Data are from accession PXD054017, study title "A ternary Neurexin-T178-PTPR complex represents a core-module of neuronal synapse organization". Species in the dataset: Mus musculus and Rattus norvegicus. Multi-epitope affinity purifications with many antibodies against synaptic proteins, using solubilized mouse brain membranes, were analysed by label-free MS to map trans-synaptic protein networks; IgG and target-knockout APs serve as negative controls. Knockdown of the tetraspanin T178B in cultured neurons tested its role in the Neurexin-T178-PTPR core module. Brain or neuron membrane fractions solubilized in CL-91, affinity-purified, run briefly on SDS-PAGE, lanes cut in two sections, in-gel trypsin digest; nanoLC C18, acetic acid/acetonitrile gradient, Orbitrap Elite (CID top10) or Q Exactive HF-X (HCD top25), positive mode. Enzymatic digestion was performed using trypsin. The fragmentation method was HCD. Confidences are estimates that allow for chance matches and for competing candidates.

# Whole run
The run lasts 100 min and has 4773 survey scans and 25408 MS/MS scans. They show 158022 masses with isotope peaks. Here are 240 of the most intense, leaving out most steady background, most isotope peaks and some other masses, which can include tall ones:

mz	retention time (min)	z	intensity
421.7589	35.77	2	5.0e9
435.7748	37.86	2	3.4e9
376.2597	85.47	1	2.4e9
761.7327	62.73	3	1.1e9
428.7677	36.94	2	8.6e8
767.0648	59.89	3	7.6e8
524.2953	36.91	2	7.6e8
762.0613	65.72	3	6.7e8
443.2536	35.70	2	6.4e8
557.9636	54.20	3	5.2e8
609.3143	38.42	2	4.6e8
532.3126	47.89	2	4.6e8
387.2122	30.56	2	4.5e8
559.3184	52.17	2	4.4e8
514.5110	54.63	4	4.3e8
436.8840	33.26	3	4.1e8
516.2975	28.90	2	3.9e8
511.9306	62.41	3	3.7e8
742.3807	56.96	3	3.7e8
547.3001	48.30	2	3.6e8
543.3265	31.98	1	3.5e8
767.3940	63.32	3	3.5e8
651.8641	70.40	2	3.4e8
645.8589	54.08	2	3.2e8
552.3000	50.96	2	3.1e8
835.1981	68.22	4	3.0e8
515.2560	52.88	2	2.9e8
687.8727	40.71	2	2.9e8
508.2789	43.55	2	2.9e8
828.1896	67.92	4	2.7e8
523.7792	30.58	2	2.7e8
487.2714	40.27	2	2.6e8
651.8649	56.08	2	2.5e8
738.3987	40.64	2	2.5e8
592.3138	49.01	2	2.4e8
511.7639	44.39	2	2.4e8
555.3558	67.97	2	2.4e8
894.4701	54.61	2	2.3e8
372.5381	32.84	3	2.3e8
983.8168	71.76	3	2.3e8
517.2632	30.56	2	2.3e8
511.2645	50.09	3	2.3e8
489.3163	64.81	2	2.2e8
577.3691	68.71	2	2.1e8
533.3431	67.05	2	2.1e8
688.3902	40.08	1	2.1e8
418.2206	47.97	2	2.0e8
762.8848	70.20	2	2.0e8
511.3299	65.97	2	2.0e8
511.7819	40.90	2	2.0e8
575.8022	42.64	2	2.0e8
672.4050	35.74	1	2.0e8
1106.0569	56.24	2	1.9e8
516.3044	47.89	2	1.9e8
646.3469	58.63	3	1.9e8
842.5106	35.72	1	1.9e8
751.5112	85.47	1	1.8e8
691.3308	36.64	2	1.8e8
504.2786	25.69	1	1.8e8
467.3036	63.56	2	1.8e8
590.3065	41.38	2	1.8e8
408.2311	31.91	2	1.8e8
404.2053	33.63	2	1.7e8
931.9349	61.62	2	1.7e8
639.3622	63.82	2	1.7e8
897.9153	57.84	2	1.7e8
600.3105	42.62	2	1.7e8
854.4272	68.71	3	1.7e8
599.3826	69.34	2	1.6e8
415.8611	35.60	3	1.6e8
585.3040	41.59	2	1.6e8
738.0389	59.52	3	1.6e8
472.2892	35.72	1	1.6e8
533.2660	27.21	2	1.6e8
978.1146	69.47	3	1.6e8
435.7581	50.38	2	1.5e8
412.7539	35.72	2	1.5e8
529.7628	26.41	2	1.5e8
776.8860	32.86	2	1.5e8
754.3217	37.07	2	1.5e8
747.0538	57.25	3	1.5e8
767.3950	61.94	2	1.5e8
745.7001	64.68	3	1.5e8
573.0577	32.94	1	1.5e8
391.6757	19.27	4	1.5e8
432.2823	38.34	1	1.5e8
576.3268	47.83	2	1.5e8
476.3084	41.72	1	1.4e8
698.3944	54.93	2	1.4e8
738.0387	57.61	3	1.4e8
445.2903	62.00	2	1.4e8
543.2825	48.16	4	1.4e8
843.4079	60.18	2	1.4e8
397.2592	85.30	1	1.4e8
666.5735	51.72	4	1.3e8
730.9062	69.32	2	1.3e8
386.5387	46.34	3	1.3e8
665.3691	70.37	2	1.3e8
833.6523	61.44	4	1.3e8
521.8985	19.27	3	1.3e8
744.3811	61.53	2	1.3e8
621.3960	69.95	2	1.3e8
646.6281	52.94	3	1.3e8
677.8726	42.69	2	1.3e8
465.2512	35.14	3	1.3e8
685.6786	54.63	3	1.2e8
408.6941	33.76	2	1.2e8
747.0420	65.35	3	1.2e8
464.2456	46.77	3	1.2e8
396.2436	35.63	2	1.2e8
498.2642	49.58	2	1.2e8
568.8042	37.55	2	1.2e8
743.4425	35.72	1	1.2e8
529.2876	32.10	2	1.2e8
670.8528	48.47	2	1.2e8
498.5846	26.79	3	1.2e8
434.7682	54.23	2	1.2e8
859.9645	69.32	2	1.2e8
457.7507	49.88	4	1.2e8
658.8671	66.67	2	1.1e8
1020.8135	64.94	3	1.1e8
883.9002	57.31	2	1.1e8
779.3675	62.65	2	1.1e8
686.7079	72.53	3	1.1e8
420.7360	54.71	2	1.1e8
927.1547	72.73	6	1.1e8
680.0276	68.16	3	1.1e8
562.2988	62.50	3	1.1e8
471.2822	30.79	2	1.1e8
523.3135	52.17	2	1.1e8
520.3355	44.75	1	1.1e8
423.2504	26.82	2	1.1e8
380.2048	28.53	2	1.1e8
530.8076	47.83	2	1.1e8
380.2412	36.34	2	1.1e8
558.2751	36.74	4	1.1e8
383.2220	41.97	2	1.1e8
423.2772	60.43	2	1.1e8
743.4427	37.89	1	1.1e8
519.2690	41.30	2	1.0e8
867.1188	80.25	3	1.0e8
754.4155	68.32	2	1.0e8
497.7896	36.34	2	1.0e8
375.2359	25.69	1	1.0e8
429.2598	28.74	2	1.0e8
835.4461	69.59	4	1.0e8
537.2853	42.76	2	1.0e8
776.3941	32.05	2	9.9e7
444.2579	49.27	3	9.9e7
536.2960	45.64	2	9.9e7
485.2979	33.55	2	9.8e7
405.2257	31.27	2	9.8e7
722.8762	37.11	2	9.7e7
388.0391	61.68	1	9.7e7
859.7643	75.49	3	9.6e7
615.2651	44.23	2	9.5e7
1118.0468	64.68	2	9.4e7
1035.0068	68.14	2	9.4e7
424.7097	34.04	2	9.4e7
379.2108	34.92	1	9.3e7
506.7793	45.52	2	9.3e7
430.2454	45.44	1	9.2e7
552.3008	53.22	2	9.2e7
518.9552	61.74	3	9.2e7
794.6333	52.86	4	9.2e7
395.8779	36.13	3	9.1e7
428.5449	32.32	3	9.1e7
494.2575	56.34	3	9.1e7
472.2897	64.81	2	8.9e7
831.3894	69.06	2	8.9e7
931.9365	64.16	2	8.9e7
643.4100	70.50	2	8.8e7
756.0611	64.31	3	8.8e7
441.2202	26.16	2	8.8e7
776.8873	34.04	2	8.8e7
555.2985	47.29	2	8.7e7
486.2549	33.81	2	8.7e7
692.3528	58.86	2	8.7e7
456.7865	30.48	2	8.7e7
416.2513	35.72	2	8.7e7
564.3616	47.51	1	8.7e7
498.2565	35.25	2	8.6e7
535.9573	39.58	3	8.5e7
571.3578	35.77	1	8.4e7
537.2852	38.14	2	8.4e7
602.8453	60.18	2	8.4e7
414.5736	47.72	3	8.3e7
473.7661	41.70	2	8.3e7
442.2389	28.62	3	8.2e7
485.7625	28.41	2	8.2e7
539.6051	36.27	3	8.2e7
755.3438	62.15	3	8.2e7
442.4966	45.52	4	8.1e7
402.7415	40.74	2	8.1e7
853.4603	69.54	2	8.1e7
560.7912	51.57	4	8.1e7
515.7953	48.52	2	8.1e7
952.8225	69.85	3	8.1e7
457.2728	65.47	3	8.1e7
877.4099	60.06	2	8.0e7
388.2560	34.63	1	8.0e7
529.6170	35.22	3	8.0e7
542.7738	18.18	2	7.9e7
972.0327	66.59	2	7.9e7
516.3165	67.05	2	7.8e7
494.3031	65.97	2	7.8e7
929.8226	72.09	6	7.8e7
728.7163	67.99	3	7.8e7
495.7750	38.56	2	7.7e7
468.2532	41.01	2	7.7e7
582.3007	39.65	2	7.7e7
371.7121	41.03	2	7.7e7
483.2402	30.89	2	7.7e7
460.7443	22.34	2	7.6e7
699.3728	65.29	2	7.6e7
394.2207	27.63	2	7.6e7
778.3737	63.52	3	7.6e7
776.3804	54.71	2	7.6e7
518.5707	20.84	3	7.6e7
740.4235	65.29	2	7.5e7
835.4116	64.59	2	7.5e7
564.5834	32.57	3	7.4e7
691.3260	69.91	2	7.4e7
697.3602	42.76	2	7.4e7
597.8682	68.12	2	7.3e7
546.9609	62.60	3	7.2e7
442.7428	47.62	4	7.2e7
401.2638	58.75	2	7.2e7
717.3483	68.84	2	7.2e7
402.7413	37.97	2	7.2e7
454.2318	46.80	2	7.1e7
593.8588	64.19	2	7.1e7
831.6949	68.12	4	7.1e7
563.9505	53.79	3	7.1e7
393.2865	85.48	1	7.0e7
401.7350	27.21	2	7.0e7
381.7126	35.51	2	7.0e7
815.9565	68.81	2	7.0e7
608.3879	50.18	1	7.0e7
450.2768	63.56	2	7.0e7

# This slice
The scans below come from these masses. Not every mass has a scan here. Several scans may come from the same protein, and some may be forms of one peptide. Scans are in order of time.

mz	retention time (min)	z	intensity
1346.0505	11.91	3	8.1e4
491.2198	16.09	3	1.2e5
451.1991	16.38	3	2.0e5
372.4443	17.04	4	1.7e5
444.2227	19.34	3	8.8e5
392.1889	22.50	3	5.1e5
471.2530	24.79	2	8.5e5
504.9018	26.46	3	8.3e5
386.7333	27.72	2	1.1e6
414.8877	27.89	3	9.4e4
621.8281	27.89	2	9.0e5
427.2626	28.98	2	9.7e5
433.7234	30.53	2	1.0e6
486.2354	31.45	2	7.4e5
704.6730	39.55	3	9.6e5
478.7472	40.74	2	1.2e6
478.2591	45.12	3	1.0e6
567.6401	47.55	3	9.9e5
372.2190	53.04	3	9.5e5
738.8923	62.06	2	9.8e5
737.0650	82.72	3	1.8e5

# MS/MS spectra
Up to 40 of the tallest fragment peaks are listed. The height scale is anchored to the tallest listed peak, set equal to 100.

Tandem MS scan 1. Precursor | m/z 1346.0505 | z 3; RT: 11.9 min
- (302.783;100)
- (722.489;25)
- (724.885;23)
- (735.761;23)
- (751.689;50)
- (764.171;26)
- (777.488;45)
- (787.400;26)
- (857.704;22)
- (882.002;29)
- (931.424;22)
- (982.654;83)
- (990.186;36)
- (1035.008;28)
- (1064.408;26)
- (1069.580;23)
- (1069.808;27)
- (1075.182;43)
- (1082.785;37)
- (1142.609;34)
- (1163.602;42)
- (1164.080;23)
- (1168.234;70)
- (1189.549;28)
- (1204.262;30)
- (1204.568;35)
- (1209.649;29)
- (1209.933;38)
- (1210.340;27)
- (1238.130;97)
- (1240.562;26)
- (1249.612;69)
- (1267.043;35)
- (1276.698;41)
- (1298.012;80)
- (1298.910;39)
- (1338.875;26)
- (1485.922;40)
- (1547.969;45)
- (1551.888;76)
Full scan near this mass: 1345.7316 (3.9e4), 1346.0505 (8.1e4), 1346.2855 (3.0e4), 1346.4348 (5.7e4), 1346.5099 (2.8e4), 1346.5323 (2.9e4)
Matched peaks: none
Peptide: no peptide assigned

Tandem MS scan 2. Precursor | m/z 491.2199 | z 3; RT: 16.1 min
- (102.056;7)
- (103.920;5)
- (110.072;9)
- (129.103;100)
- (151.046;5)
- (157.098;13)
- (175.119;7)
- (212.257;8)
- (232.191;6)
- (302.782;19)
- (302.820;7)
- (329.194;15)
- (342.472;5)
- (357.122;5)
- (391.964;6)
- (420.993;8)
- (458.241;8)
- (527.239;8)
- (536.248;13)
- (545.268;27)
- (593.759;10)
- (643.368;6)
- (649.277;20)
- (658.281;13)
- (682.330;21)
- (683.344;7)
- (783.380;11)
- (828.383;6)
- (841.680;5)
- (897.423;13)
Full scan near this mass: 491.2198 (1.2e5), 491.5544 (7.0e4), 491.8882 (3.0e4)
Matched peaks: immonium E = 102.06, immonium H = 110.07, a2 = 129.10, b2 = 157.10, y1 = 175.12, y3 = 329.19, y4 = 458.24, y10-H2O++ = 527.24, y10++ = 536.25, y5 = 545.27, y11++ = 593.76, b13++ = 649.28, y12++ = 658.28, y6 = 682.33, y7 = 783.38, y8 = 897.42
Peptide: GVEDSSNTHSEGPR
Confidence: 99%

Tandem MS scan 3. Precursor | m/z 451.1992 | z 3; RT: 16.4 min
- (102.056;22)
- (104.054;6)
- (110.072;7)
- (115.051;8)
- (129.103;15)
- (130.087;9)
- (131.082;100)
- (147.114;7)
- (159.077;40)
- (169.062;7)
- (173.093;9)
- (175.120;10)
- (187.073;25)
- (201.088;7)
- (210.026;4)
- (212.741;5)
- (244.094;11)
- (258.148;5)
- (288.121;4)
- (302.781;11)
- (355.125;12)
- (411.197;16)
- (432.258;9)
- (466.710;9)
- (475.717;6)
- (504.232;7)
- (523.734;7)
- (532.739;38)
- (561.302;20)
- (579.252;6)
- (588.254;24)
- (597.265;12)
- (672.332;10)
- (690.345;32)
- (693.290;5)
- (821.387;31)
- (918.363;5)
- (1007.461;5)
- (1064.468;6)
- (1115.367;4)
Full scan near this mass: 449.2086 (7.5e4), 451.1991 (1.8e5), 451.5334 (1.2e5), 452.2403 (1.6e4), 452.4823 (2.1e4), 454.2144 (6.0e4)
Matched peaks: immonium E = 102.06, immonium M = 104.05, internal GG = 115.05, y1-H2O = 129.10, y1-NH3 = 130.09, a2 = 131.08, y1 = 147.11, b2 = 159.08, internal EG-H2O = 169.06, internal AE-CO = 173.09, internal EG = 187.07, internal AE = 201.09, internal EGG = 244.09, y2-H2O = 258.15, b3 = 288.12, y6++ = 411.20, y3 = 432.26, y7-H2O++ = 466.71, y7++ = 475.72, y8++ = 504.23, y9-H2O++ = 523.73, y9++ = 532.74, y4 = 561.30, y10-H2O++ = 588.25, y10++ = 597.27, y5-H2O = 672.33, y5 = 690.35, y6 = 821.39, y8 = 1007.46, y9 = 1064.47
Peptide: SAEGGEMEEREK
Confidence: 99%

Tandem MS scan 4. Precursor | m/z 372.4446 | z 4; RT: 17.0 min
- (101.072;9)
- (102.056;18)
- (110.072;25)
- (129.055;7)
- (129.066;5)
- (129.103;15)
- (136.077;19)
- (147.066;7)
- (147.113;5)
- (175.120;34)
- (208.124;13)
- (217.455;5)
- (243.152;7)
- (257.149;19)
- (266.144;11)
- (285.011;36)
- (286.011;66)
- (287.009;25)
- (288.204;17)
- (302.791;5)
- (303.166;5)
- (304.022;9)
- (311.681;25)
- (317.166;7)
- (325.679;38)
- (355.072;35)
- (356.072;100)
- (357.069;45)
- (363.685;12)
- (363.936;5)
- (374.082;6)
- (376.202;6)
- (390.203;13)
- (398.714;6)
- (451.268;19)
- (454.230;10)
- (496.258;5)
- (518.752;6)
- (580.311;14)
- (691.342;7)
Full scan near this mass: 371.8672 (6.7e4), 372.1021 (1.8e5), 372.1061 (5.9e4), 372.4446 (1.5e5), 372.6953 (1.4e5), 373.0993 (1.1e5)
Matched peaks: immonium Q = 101.07, immonium E = 102.06, immonium H = 110.07, immonium Y = 136.08, y1 = 175.12, b5+++ = 217.46, b4++ = 257.15, y2 = 288.20, b5-NH3++ = 317.17, b5++ = 325.68, b6++ = 390.20, y3 = 451.27, b7++ = 454.23, precursor+++ = 496.26, b8++ = 518.75, y4 = 580.31, y5-NH3 = 691.34
Peptide: RRAEHEQEYIR
Confidence: 99%

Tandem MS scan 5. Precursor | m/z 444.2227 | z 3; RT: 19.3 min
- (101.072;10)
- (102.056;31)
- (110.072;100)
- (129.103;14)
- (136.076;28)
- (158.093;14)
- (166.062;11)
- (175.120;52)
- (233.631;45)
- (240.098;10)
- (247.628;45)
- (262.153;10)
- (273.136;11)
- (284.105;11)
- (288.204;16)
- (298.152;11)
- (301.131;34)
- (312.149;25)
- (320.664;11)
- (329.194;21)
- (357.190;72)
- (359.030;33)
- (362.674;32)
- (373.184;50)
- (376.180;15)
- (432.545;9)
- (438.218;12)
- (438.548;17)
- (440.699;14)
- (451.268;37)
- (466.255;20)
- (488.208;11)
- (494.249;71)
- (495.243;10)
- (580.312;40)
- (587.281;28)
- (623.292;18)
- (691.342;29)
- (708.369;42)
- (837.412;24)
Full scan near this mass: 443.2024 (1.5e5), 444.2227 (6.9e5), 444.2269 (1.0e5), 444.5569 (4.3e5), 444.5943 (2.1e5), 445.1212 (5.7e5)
Relative to scan 4, this peptide measures about 156.10 Da lighter. Recurring here: scan 4's y1, y2, y3 and y4. Shifted by that mass, divided by the ion's charge: that scan's b5++ to 247.63 (b4++ here), b6++ to 312.15 (b5++ here), b7++ to 376.18 (b6++ here), b8++ to 440.70 (b7++ here).
Matched peaks: immonium Q = 101.07, immonium E = 102.06, immonium H = 110.07, immonium Y = 136.08, y1-NH3 = 158.09, y1 = 175.12, b4++ = 247.63, y2 = 288.20, b5++ = 312.15, a3 = 329.19, b3 = 357.19, b6++ = 376.18, precursor-H2O+++ = 438.22, precursor-NH3+++ = 438.55, b7++ = 440.70, y3 = 451.27, a4 = 466.26, b4 = 494.25, y4 = 580.31, b5 = 623.29, y5-NH3 = 691.34, y5 = 708.37, y6 = 837.41
Peptide: RAEHEQEYIR
Confidence: 99%

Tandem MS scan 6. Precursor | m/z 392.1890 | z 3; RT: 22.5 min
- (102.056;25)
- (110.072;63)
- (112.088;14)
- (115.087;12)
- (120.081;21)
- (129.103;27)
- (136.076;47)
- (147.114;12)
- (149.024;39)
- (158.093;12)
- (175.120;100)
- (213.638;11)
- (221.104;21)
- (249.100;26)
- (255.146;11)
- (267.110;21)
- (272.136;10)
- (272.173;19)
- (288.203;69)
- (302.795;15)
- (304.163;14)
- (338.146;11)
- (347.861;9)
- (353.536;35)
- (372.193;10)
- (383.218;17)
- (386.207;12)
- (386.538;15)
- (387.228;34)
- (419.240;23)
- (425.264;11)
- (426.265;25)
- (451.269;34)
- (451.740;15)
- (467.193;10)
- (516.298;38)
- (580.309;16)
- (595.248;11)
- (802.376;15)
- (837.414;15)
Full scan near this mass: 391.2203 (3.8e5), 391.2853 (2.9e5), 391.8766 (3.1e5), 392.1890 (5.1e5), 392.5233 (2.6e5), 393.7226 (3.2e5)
Against scan 5, the neutral mass is about 156.10 Da lighter. The peaks in common include scan 5's y1, y2, y3, y4 and y6. Moved by the same mass: scan 5's b4 to 338.15 (b3 here), b5 to 467.19 (b4 here).
Matched peaks: immonium E = 102.06, immonium H = 110.07, immonium R-NH3 = 112.09, immonium Y = 136.08, y1-NH3 = 158.09, y1 = 175.12, internal EH-H2O = 249.10, internal EH = 267.11, y2 = 288.20, b3 = 338.15, y3 = 451.27, b4 = 467.19, y4 = 580.31, b5 = 595.25, y6 = 837.41
Peptide: AEHEQEYIR
Confidence: 99%

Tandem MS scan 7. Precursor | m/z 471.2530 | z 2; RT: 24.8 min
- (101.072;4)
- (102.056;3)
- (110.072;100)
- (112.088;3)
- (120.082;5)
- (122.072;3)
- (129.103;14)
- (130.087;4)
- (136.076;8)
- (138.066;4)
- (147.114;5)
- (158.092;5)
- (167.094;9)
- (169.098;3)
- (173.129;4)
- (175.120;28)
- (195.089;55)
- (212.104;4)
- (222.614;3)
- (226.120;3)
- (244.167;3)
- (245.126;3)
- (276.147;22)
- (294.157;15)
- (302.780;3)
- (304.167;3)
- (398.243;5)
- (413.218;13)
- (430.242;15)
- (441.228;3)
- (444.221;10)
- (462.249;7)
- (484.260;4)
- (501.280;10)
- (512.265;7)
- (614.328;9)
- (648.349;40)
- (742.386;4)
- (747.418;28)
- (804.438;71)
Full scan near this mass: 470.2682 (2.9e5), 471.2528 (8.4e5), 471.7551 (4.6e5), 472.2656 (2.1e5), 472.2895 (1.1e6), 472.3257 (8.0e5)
Matched peaks: immonium H = 110.07, immonium R-NH3 = 112.09, immonium F = 120.08, y1-NH3 = 158.09, a2 = 167.09, internal AP = 169.10, y1 = 175.12, b2 = 195.09, y2-NH3 = 245.13, b3-H2O = 276.15, b3 = 294.16, internal GVF = 304.17, y4-NH3 = 413.22, y4 = 430.24, b4 = 441.23, precursor-H2O++ = 462.25, y5 = 501.28, b5 = 512.27, y6 = 648.35, y7 = 747.42, y8 = 804.44
Peptide: HGVFAPASR
Confidence: 99%

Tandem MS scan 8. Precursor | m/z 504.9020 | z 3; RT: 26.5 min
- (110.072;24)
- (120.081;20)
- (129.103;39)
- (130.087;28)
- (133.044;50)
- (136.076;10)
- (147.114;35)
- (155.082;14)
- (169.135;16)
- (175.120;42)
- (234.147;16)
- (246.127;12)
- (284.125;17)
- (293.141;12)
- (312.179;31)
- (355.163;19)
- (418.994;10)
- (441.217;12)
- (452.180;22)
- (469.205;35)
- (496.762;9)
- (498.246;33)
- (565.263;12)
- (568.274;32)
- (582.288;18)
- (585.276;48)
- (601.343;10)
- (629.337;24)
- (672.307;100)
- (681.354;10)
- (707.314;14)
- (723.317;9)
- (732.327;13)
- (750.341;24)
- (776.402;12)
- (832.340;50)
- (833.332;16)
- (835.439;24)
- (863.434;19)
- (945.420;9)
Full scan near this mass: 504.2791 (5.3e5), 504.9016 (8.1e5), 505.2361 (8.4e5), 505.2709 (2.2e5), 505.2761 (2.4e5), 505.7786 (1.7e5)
Matched peaks: immonium H = 110.07, immonium C(cam) = 133.04, internal PG = 155.08, a2 = 169.14, y1 = 175.12, internal PGE = 284.13, y5++ = 293.14, y2 = 312.18, internal PGEA = 355.16, y3 = 441.22, internal PGEAN = 469.21, y4 = 498.25, b6 = 568.27, internal PGEANL = 582.29, y5 = 585.28, y6 = 672.31, b7 = 681.35, y13++ = 707.31, y7 = 832.34, y8 = 945.42
Peptide: VPGEANLC(cam)SSGEHR
Confidence: 99%

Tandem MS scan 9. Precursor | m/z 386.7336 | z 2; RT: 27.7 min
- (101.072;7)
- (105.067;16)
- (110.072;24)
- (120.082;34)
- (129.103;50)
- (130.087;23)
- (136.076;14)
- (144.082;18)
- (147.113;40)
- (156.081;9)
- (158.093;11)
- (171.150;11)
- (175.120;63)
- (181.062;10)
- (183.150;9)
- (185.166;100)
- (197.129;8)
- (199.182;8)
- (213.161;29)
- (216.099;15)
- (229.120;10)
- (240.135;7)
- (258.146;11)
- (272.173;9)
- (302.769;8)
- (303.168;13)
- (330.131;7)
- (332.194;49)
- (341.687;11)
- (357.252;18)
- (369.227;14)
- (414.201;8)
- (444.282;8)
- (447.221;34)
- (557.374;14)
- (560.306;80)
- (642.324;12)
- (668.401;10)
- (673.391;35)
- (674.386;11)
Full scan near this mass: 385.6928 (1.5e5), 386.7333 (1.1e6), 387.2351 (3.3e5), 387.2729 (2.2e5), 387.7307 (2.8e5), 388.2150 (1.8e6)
Matched peaks: immonium Q = 101.07, y1-H2O = 129.10, y1-NH3 = 130.09, y1 = 147.11, a2 = 185.17, b2 = 213.16, internal LD = 229.12, y2-NH3 = 258.15, y3 = 332.19, internal LDGQ = 414.20, y4 = 447.22, y5 = 560.31, y6 = 673.39
Peptide: VLLDGQK
Confidence: 99%

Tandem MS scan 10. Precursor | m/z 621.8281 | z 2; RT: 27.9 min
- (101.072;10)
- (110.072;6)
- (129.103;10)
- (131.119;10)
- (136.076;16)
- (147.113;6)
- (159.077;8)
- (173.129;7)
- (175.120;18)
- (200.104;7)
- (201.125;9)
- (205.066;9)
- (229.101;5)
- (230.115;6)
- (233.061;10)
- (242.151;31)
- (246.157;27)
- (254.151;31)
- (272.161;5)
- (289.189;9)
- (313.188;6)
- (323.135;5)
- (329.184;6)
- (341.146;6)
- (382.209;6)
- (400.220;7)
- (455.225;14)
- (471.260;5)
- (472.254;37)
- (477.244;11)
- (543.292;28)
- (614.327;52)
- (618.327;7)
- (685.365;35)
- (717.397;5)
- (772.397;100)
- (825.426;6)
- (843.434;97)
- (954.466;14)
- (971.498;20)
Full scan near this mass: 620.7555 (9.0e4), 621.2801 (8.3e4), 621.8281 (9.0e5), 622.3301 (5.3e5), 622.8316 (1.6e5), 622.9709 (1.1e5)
Matched peaks: immonium Q = 101.07, b2 = 159.08, internal SL-CO = 173.13, y1 = 175.12, internal QA = 200.10, internal SL = 201.13, internal ASA = 230.12, internal LQ = 242.15, y2 = 246.16, b3-H2O = 254.15, b3 = 272.16, internal LQA = 313.19, internal SLQ = 329.18, b4-H2O = 382.21, b4 = 400.22, y4-NH3 = 455.23, b5 = 471.26, y4 = 472.25, y10-H2O++ = 477.24, y5 = 543.29, y6 = 614.33, y7 = 685.37, y8 = 772.40, y9-H2O = 825.43, y9 = 843.43, y10-NH3 = 954.47, y10 = 971.50
Peptide: ASLQASAAAPEAR
Confidence: 99%

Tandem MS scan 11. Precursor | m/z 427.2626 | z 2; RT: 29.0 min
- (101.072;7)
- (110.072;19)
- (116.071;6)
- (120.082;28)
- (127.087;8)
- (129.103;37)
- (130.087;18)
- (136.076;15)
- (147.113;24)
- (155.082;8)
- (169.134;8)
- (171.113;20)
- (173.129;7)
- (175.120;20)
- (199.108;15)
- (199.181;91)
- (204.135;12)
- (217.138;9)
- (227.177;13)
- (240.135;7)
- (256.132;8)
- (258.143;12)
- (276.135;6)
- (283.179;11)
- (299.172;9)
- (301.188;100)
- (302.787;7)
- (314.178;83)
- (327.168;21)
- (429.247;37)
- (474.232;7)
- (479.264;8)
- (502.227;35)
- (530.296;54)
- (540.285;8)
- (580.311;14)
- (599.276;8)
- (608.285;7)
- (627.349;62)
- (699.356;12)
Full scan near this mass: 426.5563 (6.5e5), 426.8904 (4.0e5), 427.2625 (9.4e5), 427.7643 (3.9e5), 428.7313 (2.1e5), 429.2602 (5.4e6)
Matched peaks: internal PG-CO = 127.09, y1-H2O = 129.10, y1-NH3 = 130.09, y1 = 147.11, internal PG = 155.08, internal PT-CO = 171.11, internal PT = 199.11, a2 = 199.18, y2 = 204.14, b2 = 227.18, internal PTG = 256.13, y3-H2O = 283.18, y3 = 301.19, y7++ = 314.18, internal PTGA = 327.17, y5 = 429.25, y6 = 530.30, y7 = 627.35
Peptide: LIPTGAPGK
Confidence: 99%

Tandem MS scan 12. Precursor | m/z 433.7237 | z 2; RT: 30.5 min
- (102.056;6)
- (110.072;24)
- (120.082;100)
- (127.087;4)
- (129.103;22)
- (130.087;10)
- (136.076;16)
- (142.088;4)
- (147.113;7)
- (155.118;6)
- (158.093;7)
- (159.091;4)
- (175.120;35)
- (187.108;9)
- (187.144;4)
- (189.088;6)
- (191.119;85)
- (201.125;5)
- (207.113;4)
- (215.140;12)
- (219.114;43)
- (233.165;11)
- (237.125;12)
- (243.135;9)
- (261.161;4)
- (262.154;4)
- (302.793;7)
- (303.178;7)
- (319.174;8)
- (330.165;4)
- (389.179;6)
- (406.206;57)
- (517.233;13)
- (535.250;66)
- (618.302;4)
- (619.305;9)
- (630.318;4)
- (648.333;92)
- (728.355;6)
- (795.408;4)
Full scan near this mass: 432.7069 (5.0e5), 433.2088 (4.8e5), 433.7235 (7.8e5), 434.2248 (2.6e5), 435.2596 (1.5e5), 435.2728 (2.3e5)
Matched peaks: immonium E = 102.06, immonium F = 120.08, y1-NH3 = 158.09, y1 = 175.12, a2 = 191.12, internal LE-CO = 215.14, b2 = 219.11, internal FL-CO = 233.17, internal LE = 243.14, internal FL = 261.16, y2 = 262.15, y3 = 319.17, internal LES = 330.17, y4-NH3 = 389.18, y4 = 406.21, y5 = 535.25, y6-H2O = 630.32, y6 = 648.33, y7 = 795.41
Peptide: AFLESGSR
Confidence: 99%

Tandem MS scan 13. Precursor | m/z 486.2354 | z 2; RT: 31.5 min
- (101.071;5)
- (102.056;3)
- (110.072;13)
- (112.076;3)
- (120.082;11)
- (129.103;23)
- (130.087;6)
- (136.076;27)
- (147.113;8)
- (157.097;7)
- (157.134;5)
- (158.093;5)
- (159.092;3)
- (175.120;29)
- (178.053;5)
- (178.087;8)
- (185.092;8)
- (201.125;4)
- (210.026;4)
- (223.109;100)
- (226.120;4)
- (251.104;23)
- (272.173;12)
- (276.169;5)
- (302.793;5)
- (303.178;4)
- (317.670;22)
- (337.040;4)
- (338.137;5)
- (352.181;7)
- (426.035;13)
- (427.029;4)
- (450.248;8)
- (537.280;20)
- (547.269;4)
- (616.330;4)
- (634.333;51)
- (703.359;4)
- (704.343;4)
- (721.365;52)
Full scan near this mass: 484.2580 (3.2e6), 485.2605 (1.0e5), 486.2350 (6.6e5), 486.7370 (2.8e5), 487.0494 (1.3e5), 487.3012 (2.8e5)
Matched peaks: immonium Q = 101.07, immonium F = 120.08, immonium Y = 136.08, internal SP-CO = 157.10, y1-NH3 = 158.09, y1 = 175.12, internal SP = 185.09, a2 = 223.11, b2 = 251.10, y2 = 303.18, y5++ = 317.67, b3 = 338.14, y6-H2O++ = 352.18, y3 = 450.25, y4 = 537.28, y5 = 634.33, y6-H2O = 703.36, y6-NH3 = 704.34, y6 = 721.37
Peptide: SYSPSFQR
Confidence: 99%

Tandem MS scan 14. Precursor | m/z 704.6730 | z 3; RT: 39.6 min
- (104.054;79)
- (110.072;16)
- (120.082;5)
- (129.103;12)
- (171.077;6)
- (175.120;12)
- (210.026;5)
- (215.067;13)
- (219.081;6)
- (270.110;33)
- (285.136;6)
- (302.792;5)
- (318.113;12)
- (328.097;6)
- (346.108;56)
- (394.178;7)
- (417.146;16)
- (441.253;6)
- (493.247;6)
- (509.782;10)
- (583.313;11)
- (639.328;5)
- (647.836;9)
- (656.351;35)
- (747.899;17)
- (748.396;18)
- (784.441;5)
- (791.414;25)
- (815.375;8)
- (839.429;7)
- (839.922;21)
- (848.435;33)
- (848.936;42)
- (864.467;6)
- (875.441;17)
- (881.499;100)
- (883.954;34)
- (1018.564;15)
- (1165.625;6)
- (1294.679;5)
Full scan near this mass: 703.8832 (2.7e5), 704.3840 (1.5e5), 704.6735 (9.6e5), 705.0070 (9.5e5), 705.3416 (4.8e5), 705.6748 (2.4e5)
Matched peaks: immonium M = 104.05, immonium H = 110.07, immonium F = 120.08, y1 = 175.12, b2 = 215.07, internal FH = 285.14, a3 = 318.11, b3-H2O = 328.10, b3 = 346.11, b4 = 417.15, y7++ = 441.25, y8++ = 509.78, y9++ = 583.31, y5-NH3 = 639.33, y10++ = 647.84, y5 = 656.35, y12++ = 747.90, y12++ M+1 = 748.40, y6 = 784.44, y13++ = 791.41, y14-H2O++ = 839.43, y14-NH3++ = 839.92, y14++ = 848.44, y14++ M+1 = 848.94, y7-NH3 = 864.47, y15-NH3++ = 875.44, y7 = 881.50, y15++ = 883.95, y8 = 1018.56, y9 = 1165.63, y10 = 1294.68
Peptide: (ac)-GDMANSSIEFHPKPQQQR
Confidence: 99%

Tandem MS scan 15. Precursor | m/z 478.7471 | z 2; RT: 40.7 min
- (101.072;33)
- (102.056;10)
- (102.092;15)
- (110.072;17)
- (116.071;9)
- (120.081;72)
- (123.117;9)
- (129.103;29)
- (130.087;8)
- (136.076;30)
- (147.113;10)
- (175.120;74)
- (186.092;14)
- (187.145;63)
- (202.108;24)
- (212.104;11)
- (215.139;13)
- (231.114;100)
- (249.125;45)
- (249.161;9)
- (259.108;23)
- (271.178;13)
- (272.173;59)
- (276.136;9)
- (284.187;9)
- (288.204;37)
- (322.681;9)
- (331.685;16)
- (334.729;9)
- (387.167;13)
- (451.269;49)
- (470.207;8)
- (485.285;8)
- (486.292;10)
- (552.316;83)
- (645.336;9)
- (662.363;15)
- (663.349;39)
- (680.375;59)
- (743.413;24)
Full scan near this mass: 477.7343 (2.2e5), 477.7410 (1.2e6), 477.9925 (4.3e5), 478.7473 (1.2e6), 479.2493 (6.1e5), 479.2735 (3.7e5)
Matched peaks: immonium Q = 101.07, a1 = 102.06, immonium F = 120.08, immonium Y = 136.08, y1 = 175.12, a2 = 249.13, b2-H2O = 259.11, y2-NH3 = 271.18, internal FQ = 276.14, y2 = 288.20, y5-H2O++ = 331.69, b3-H2O = 387.17, y3 = 451.27, y4 = 552.32, y5-H2O = 662.36, y5-NH3 = 663.35, y5 = 680.38
Peptide: EFQTYIR
Confidence: 99%

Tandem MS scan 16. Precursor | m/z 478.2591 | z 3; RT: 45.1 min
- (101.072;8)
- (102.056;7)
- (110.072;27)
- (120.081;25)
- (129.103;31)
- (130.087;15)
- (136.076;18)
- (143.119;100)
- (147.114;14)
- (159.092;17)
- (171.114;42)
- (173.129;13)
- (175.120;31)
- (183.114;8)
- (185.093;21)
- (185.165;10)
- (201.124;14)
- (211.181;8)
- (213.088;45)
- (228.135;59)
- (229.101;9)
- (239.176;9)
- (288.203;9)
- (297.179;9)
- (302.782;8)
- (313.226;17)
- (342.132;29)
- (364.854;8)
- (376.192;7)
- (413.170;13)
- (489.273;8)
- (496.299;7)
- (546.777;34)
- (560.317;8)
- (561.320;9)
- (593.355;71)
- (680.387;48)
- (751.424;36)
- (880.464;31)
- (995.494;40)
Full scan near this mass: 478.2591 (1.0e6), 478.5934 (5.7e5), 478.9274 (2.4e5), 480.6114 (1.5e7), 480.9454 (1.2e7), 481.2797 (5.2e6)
Matched peaks: immonium E = 102.06, immonium H = 110.07, a2 = 143.12, b2 = 171.11, y1 = 175.12, internal SP = 185.09, internal PD = 213.09, b3 = 228.14, y2 = 288.20, y5++ = 297.18, internal PDE = 342.13, internal PDEA = 413.17, y4 = 496.30, y10++ = 546.78, y5 = 593.36, y6 = 680.39, y7 = 751.42, y8 = 880.46, y9 = 995.49
Peptide: GLGLPDEASPAHLR
Confidence: 99%

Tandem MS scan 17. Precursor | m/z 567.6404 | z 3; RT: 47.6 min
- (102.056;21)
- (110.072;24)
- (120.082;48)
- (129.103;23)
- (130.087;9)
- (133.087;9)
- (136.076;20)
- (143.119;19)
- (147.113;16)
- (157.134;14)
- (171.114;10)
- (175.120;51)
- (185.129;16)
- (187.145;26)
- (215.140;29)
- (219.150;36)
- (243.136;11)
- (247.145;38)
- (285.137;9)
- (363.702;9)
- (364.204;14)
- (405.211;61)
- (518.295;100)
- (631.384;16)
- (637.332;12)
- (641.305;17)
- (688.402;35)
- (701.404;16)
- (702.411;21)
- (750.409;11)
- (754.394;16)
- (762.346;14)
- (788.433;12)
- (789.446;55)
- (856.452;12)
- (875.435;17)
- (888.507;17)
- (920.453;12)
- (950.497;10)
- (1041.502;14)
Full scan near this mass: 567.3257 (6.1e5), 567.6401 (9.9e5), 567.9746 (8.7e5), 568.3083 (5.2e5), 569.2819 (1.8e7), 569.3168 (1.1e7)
Matched peaks: none
Peptide: not identified

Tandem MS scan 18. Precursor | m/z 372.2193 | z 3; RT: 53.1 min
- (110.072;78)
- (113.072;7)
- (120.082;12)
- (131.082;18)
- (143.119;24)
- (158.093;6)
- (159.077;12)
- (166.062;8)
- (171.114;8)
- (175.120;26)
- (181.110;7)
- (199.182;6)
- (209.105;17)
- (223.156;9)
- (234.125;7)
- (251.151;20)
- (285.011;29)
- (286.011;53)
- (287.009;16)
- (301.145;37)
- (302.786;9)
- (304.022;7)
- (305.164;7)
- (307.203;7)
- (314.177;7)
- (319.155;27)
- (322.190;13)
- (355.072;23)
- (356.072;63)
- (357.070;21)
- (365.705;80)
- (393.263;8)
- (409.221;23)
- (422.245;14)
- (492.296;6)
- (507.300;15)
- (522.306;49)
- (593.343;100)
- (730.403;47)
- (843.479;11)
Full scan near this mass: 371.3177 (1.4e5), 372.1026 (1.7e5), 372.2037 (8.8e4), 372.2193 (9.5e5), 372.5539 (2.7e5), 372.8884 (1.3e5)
Matched peaks: immonium H = 110.07, immonium F = 120.08, a2 = 131.08, internal GL-CO = 143.12, y1-NH3 = 158.09, b2 = 159.08, internal GL = 171.11, y1 = 175.12, internal HA-CO = 181.11, internal HA = 209.11, internal LH-CO = 223.16, internal LH = 251.15, y2-NH3 = 305.16, y2 = 322.19, y6++ = 365.71, y3 = 409.22, y7++ = 422.25, y9++ = 507.30, b5 = 522.31, b6 = 593.34, y6 = 730.40, y7 = 843.48
Peptide: TGLLHALSFR
Confidence: 99%

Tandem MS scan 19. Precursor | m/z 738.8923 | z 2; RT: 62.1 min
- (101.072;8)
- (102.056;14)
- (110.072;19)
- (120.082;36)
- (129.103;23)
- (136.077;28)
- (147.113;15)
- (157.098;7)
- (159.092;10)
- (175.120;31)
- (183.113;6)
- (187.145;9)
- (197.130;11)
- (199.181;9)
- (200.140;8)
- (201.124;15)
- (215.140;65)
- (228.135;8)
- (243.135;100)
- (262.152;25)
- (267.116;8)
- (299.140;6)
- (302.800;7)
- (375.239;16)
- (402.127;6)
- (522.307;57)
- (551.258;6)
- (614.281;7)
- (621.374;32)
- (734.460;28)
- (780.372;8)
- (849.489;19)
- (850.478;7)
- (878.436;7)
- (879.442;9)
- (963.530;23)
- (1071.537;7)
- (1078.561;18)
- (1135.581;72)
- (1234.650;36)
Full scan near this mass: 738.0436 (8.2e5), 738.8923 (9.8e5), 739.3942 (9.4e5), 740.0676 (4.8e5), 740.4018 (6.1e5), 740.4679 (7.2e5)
Matched peaks: immonium E = 102.06, immonium F = 120.08, internal VG-CO = 129.10, internal VG = 157.10, y1 = 175.12, internal IS-H2O = 183.11, internal IS = 201.12, a2 = 215.14, b2 = 243.14, y2 = 262.15, y3 = 375.24, internal GDND = 402.13, y4 = 522.31, y5 = 621.37, y6 = 734.46, y7 = 849.49, y8 = 963.53, y9 = 1078.56, y10 = 1135.58, y11 = 1234.65
Peptide: LEVGDNDLVFISR
Confidence: 99%

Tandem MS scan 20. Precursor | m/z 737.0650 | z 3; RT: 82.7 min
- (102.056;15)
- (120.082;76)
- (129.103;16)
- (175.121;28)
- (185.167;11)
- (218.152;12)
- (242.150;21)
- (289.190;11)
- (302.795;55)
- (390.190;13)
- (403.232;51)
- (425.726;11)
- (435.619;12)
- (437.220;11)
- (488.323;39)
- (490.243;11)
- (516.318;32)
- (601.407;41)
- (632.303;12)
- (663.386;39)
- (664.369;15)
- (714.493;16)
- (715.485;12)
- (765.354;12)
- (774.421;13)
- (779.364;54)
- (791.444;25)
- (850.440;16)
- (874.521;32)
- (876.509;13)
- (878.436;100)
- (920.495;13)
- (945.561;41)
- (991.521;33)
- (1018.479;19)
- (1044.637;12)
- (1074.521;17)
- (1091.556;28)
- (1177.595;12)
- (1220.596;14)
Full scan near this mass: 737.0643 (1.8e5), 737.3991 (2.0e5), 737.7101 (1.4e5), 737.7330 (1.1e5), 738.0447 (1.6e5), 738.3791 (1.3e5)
Matched peaks: immonium E = 102.06, immonium F = 120.08, y1 = 175.12, b2 = 242.15, y4 = 488.32, y5 = 601.41, b5 = 632.30, y6 = 714.49, y7 = 874.52, y8 = 945.56, b9 = 1018.48, y9 = 1044.64
Peptide: LQFQDVTGEFVAC(cam)LLSLLR
Confidence: 99%

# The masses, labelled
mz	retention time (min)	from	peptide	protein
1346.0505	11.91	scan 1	unlabelled	-
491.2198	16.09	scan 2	GVEDSSNTHSEGPR	Prrt2
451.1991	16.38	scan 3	SAEGGEMEEREK	Atp2b3
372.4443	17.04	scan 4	RRAEHEQEYIR	Tnik
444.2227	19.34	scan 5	RAEHEQEYIR	Tnik
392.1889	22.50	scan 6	AEHEQEYIR	Tnik
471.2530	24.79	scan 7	HGVFAPASR	Clip3
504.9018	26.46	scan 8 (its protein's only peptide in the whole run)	VPGEANLC(cam)SSGEHR	non-specific serine/threonine protein kinase (A6JB87) (rests on one peptide)
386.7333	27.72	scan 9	VLLDGQK	Clip3
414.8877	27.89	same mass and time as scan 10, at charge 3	ASLQASAAAPEAR	Ampd2
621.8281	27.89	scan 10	ASLQASAAAPEAR	Ampd2
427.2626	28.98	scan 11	LIPTGAPGK	Tnik
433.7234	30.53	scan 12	AFLESGSR	Arhgap23
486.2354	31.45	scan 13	SYSPSFQR	Arhgap23
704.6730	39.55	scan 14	(ac)-GDMANSSIEFHPKPQQQR	Atp2b3
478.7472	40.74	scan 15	EFQTYIR	Ap3b2
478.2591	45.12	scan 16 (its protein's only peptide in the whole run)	GLGLPDEASPAHLR	Plppr3 (rests on one peptide)
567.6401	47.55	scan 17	unlabelled	-
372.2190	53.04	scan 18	TGLLHALSFR	Arhgap23
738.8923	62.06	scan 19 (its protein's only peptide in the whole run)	LEVGDNDLVFISR	Lingo3 (rests on one peptide)
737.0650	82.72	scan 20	LQFQDVTGEFVAC(cam)LLSLLR	Dock4

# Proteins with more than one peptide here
- Scans 3 and 14: 2 peptides of Plasma membrane calcium-transporting ATPase 3 (Atp2b3, Q64568, Rattus norvegicus). These scans cover residues 2-19 and 336-347 of its 1258 residues.
- Scans 4, 5, 6 and 11: 4 peptides of non-specific serine/threonine protein kinase (Tnik, A0A0G2K490, Rattus norvegicus). These scans cover residues 438-448 and 863-871 of its 1360 residues.
- Scans 7 and 9: 2 peptides of CAP-Gly domain-containing linker protein 3 (Clip3, B9EHT4, Mus musculus). These scans cover residues 300-306 and 473-481 of its 547 residues.
- Scans 12, 13 and 18: 3 peptides of Rho GTPase activating protein 23 (Arhgap23, F1M2D4, Rattus norvegicus). These scans cover residues 298-305, 450-457 and 459-468 of its 1505 residues.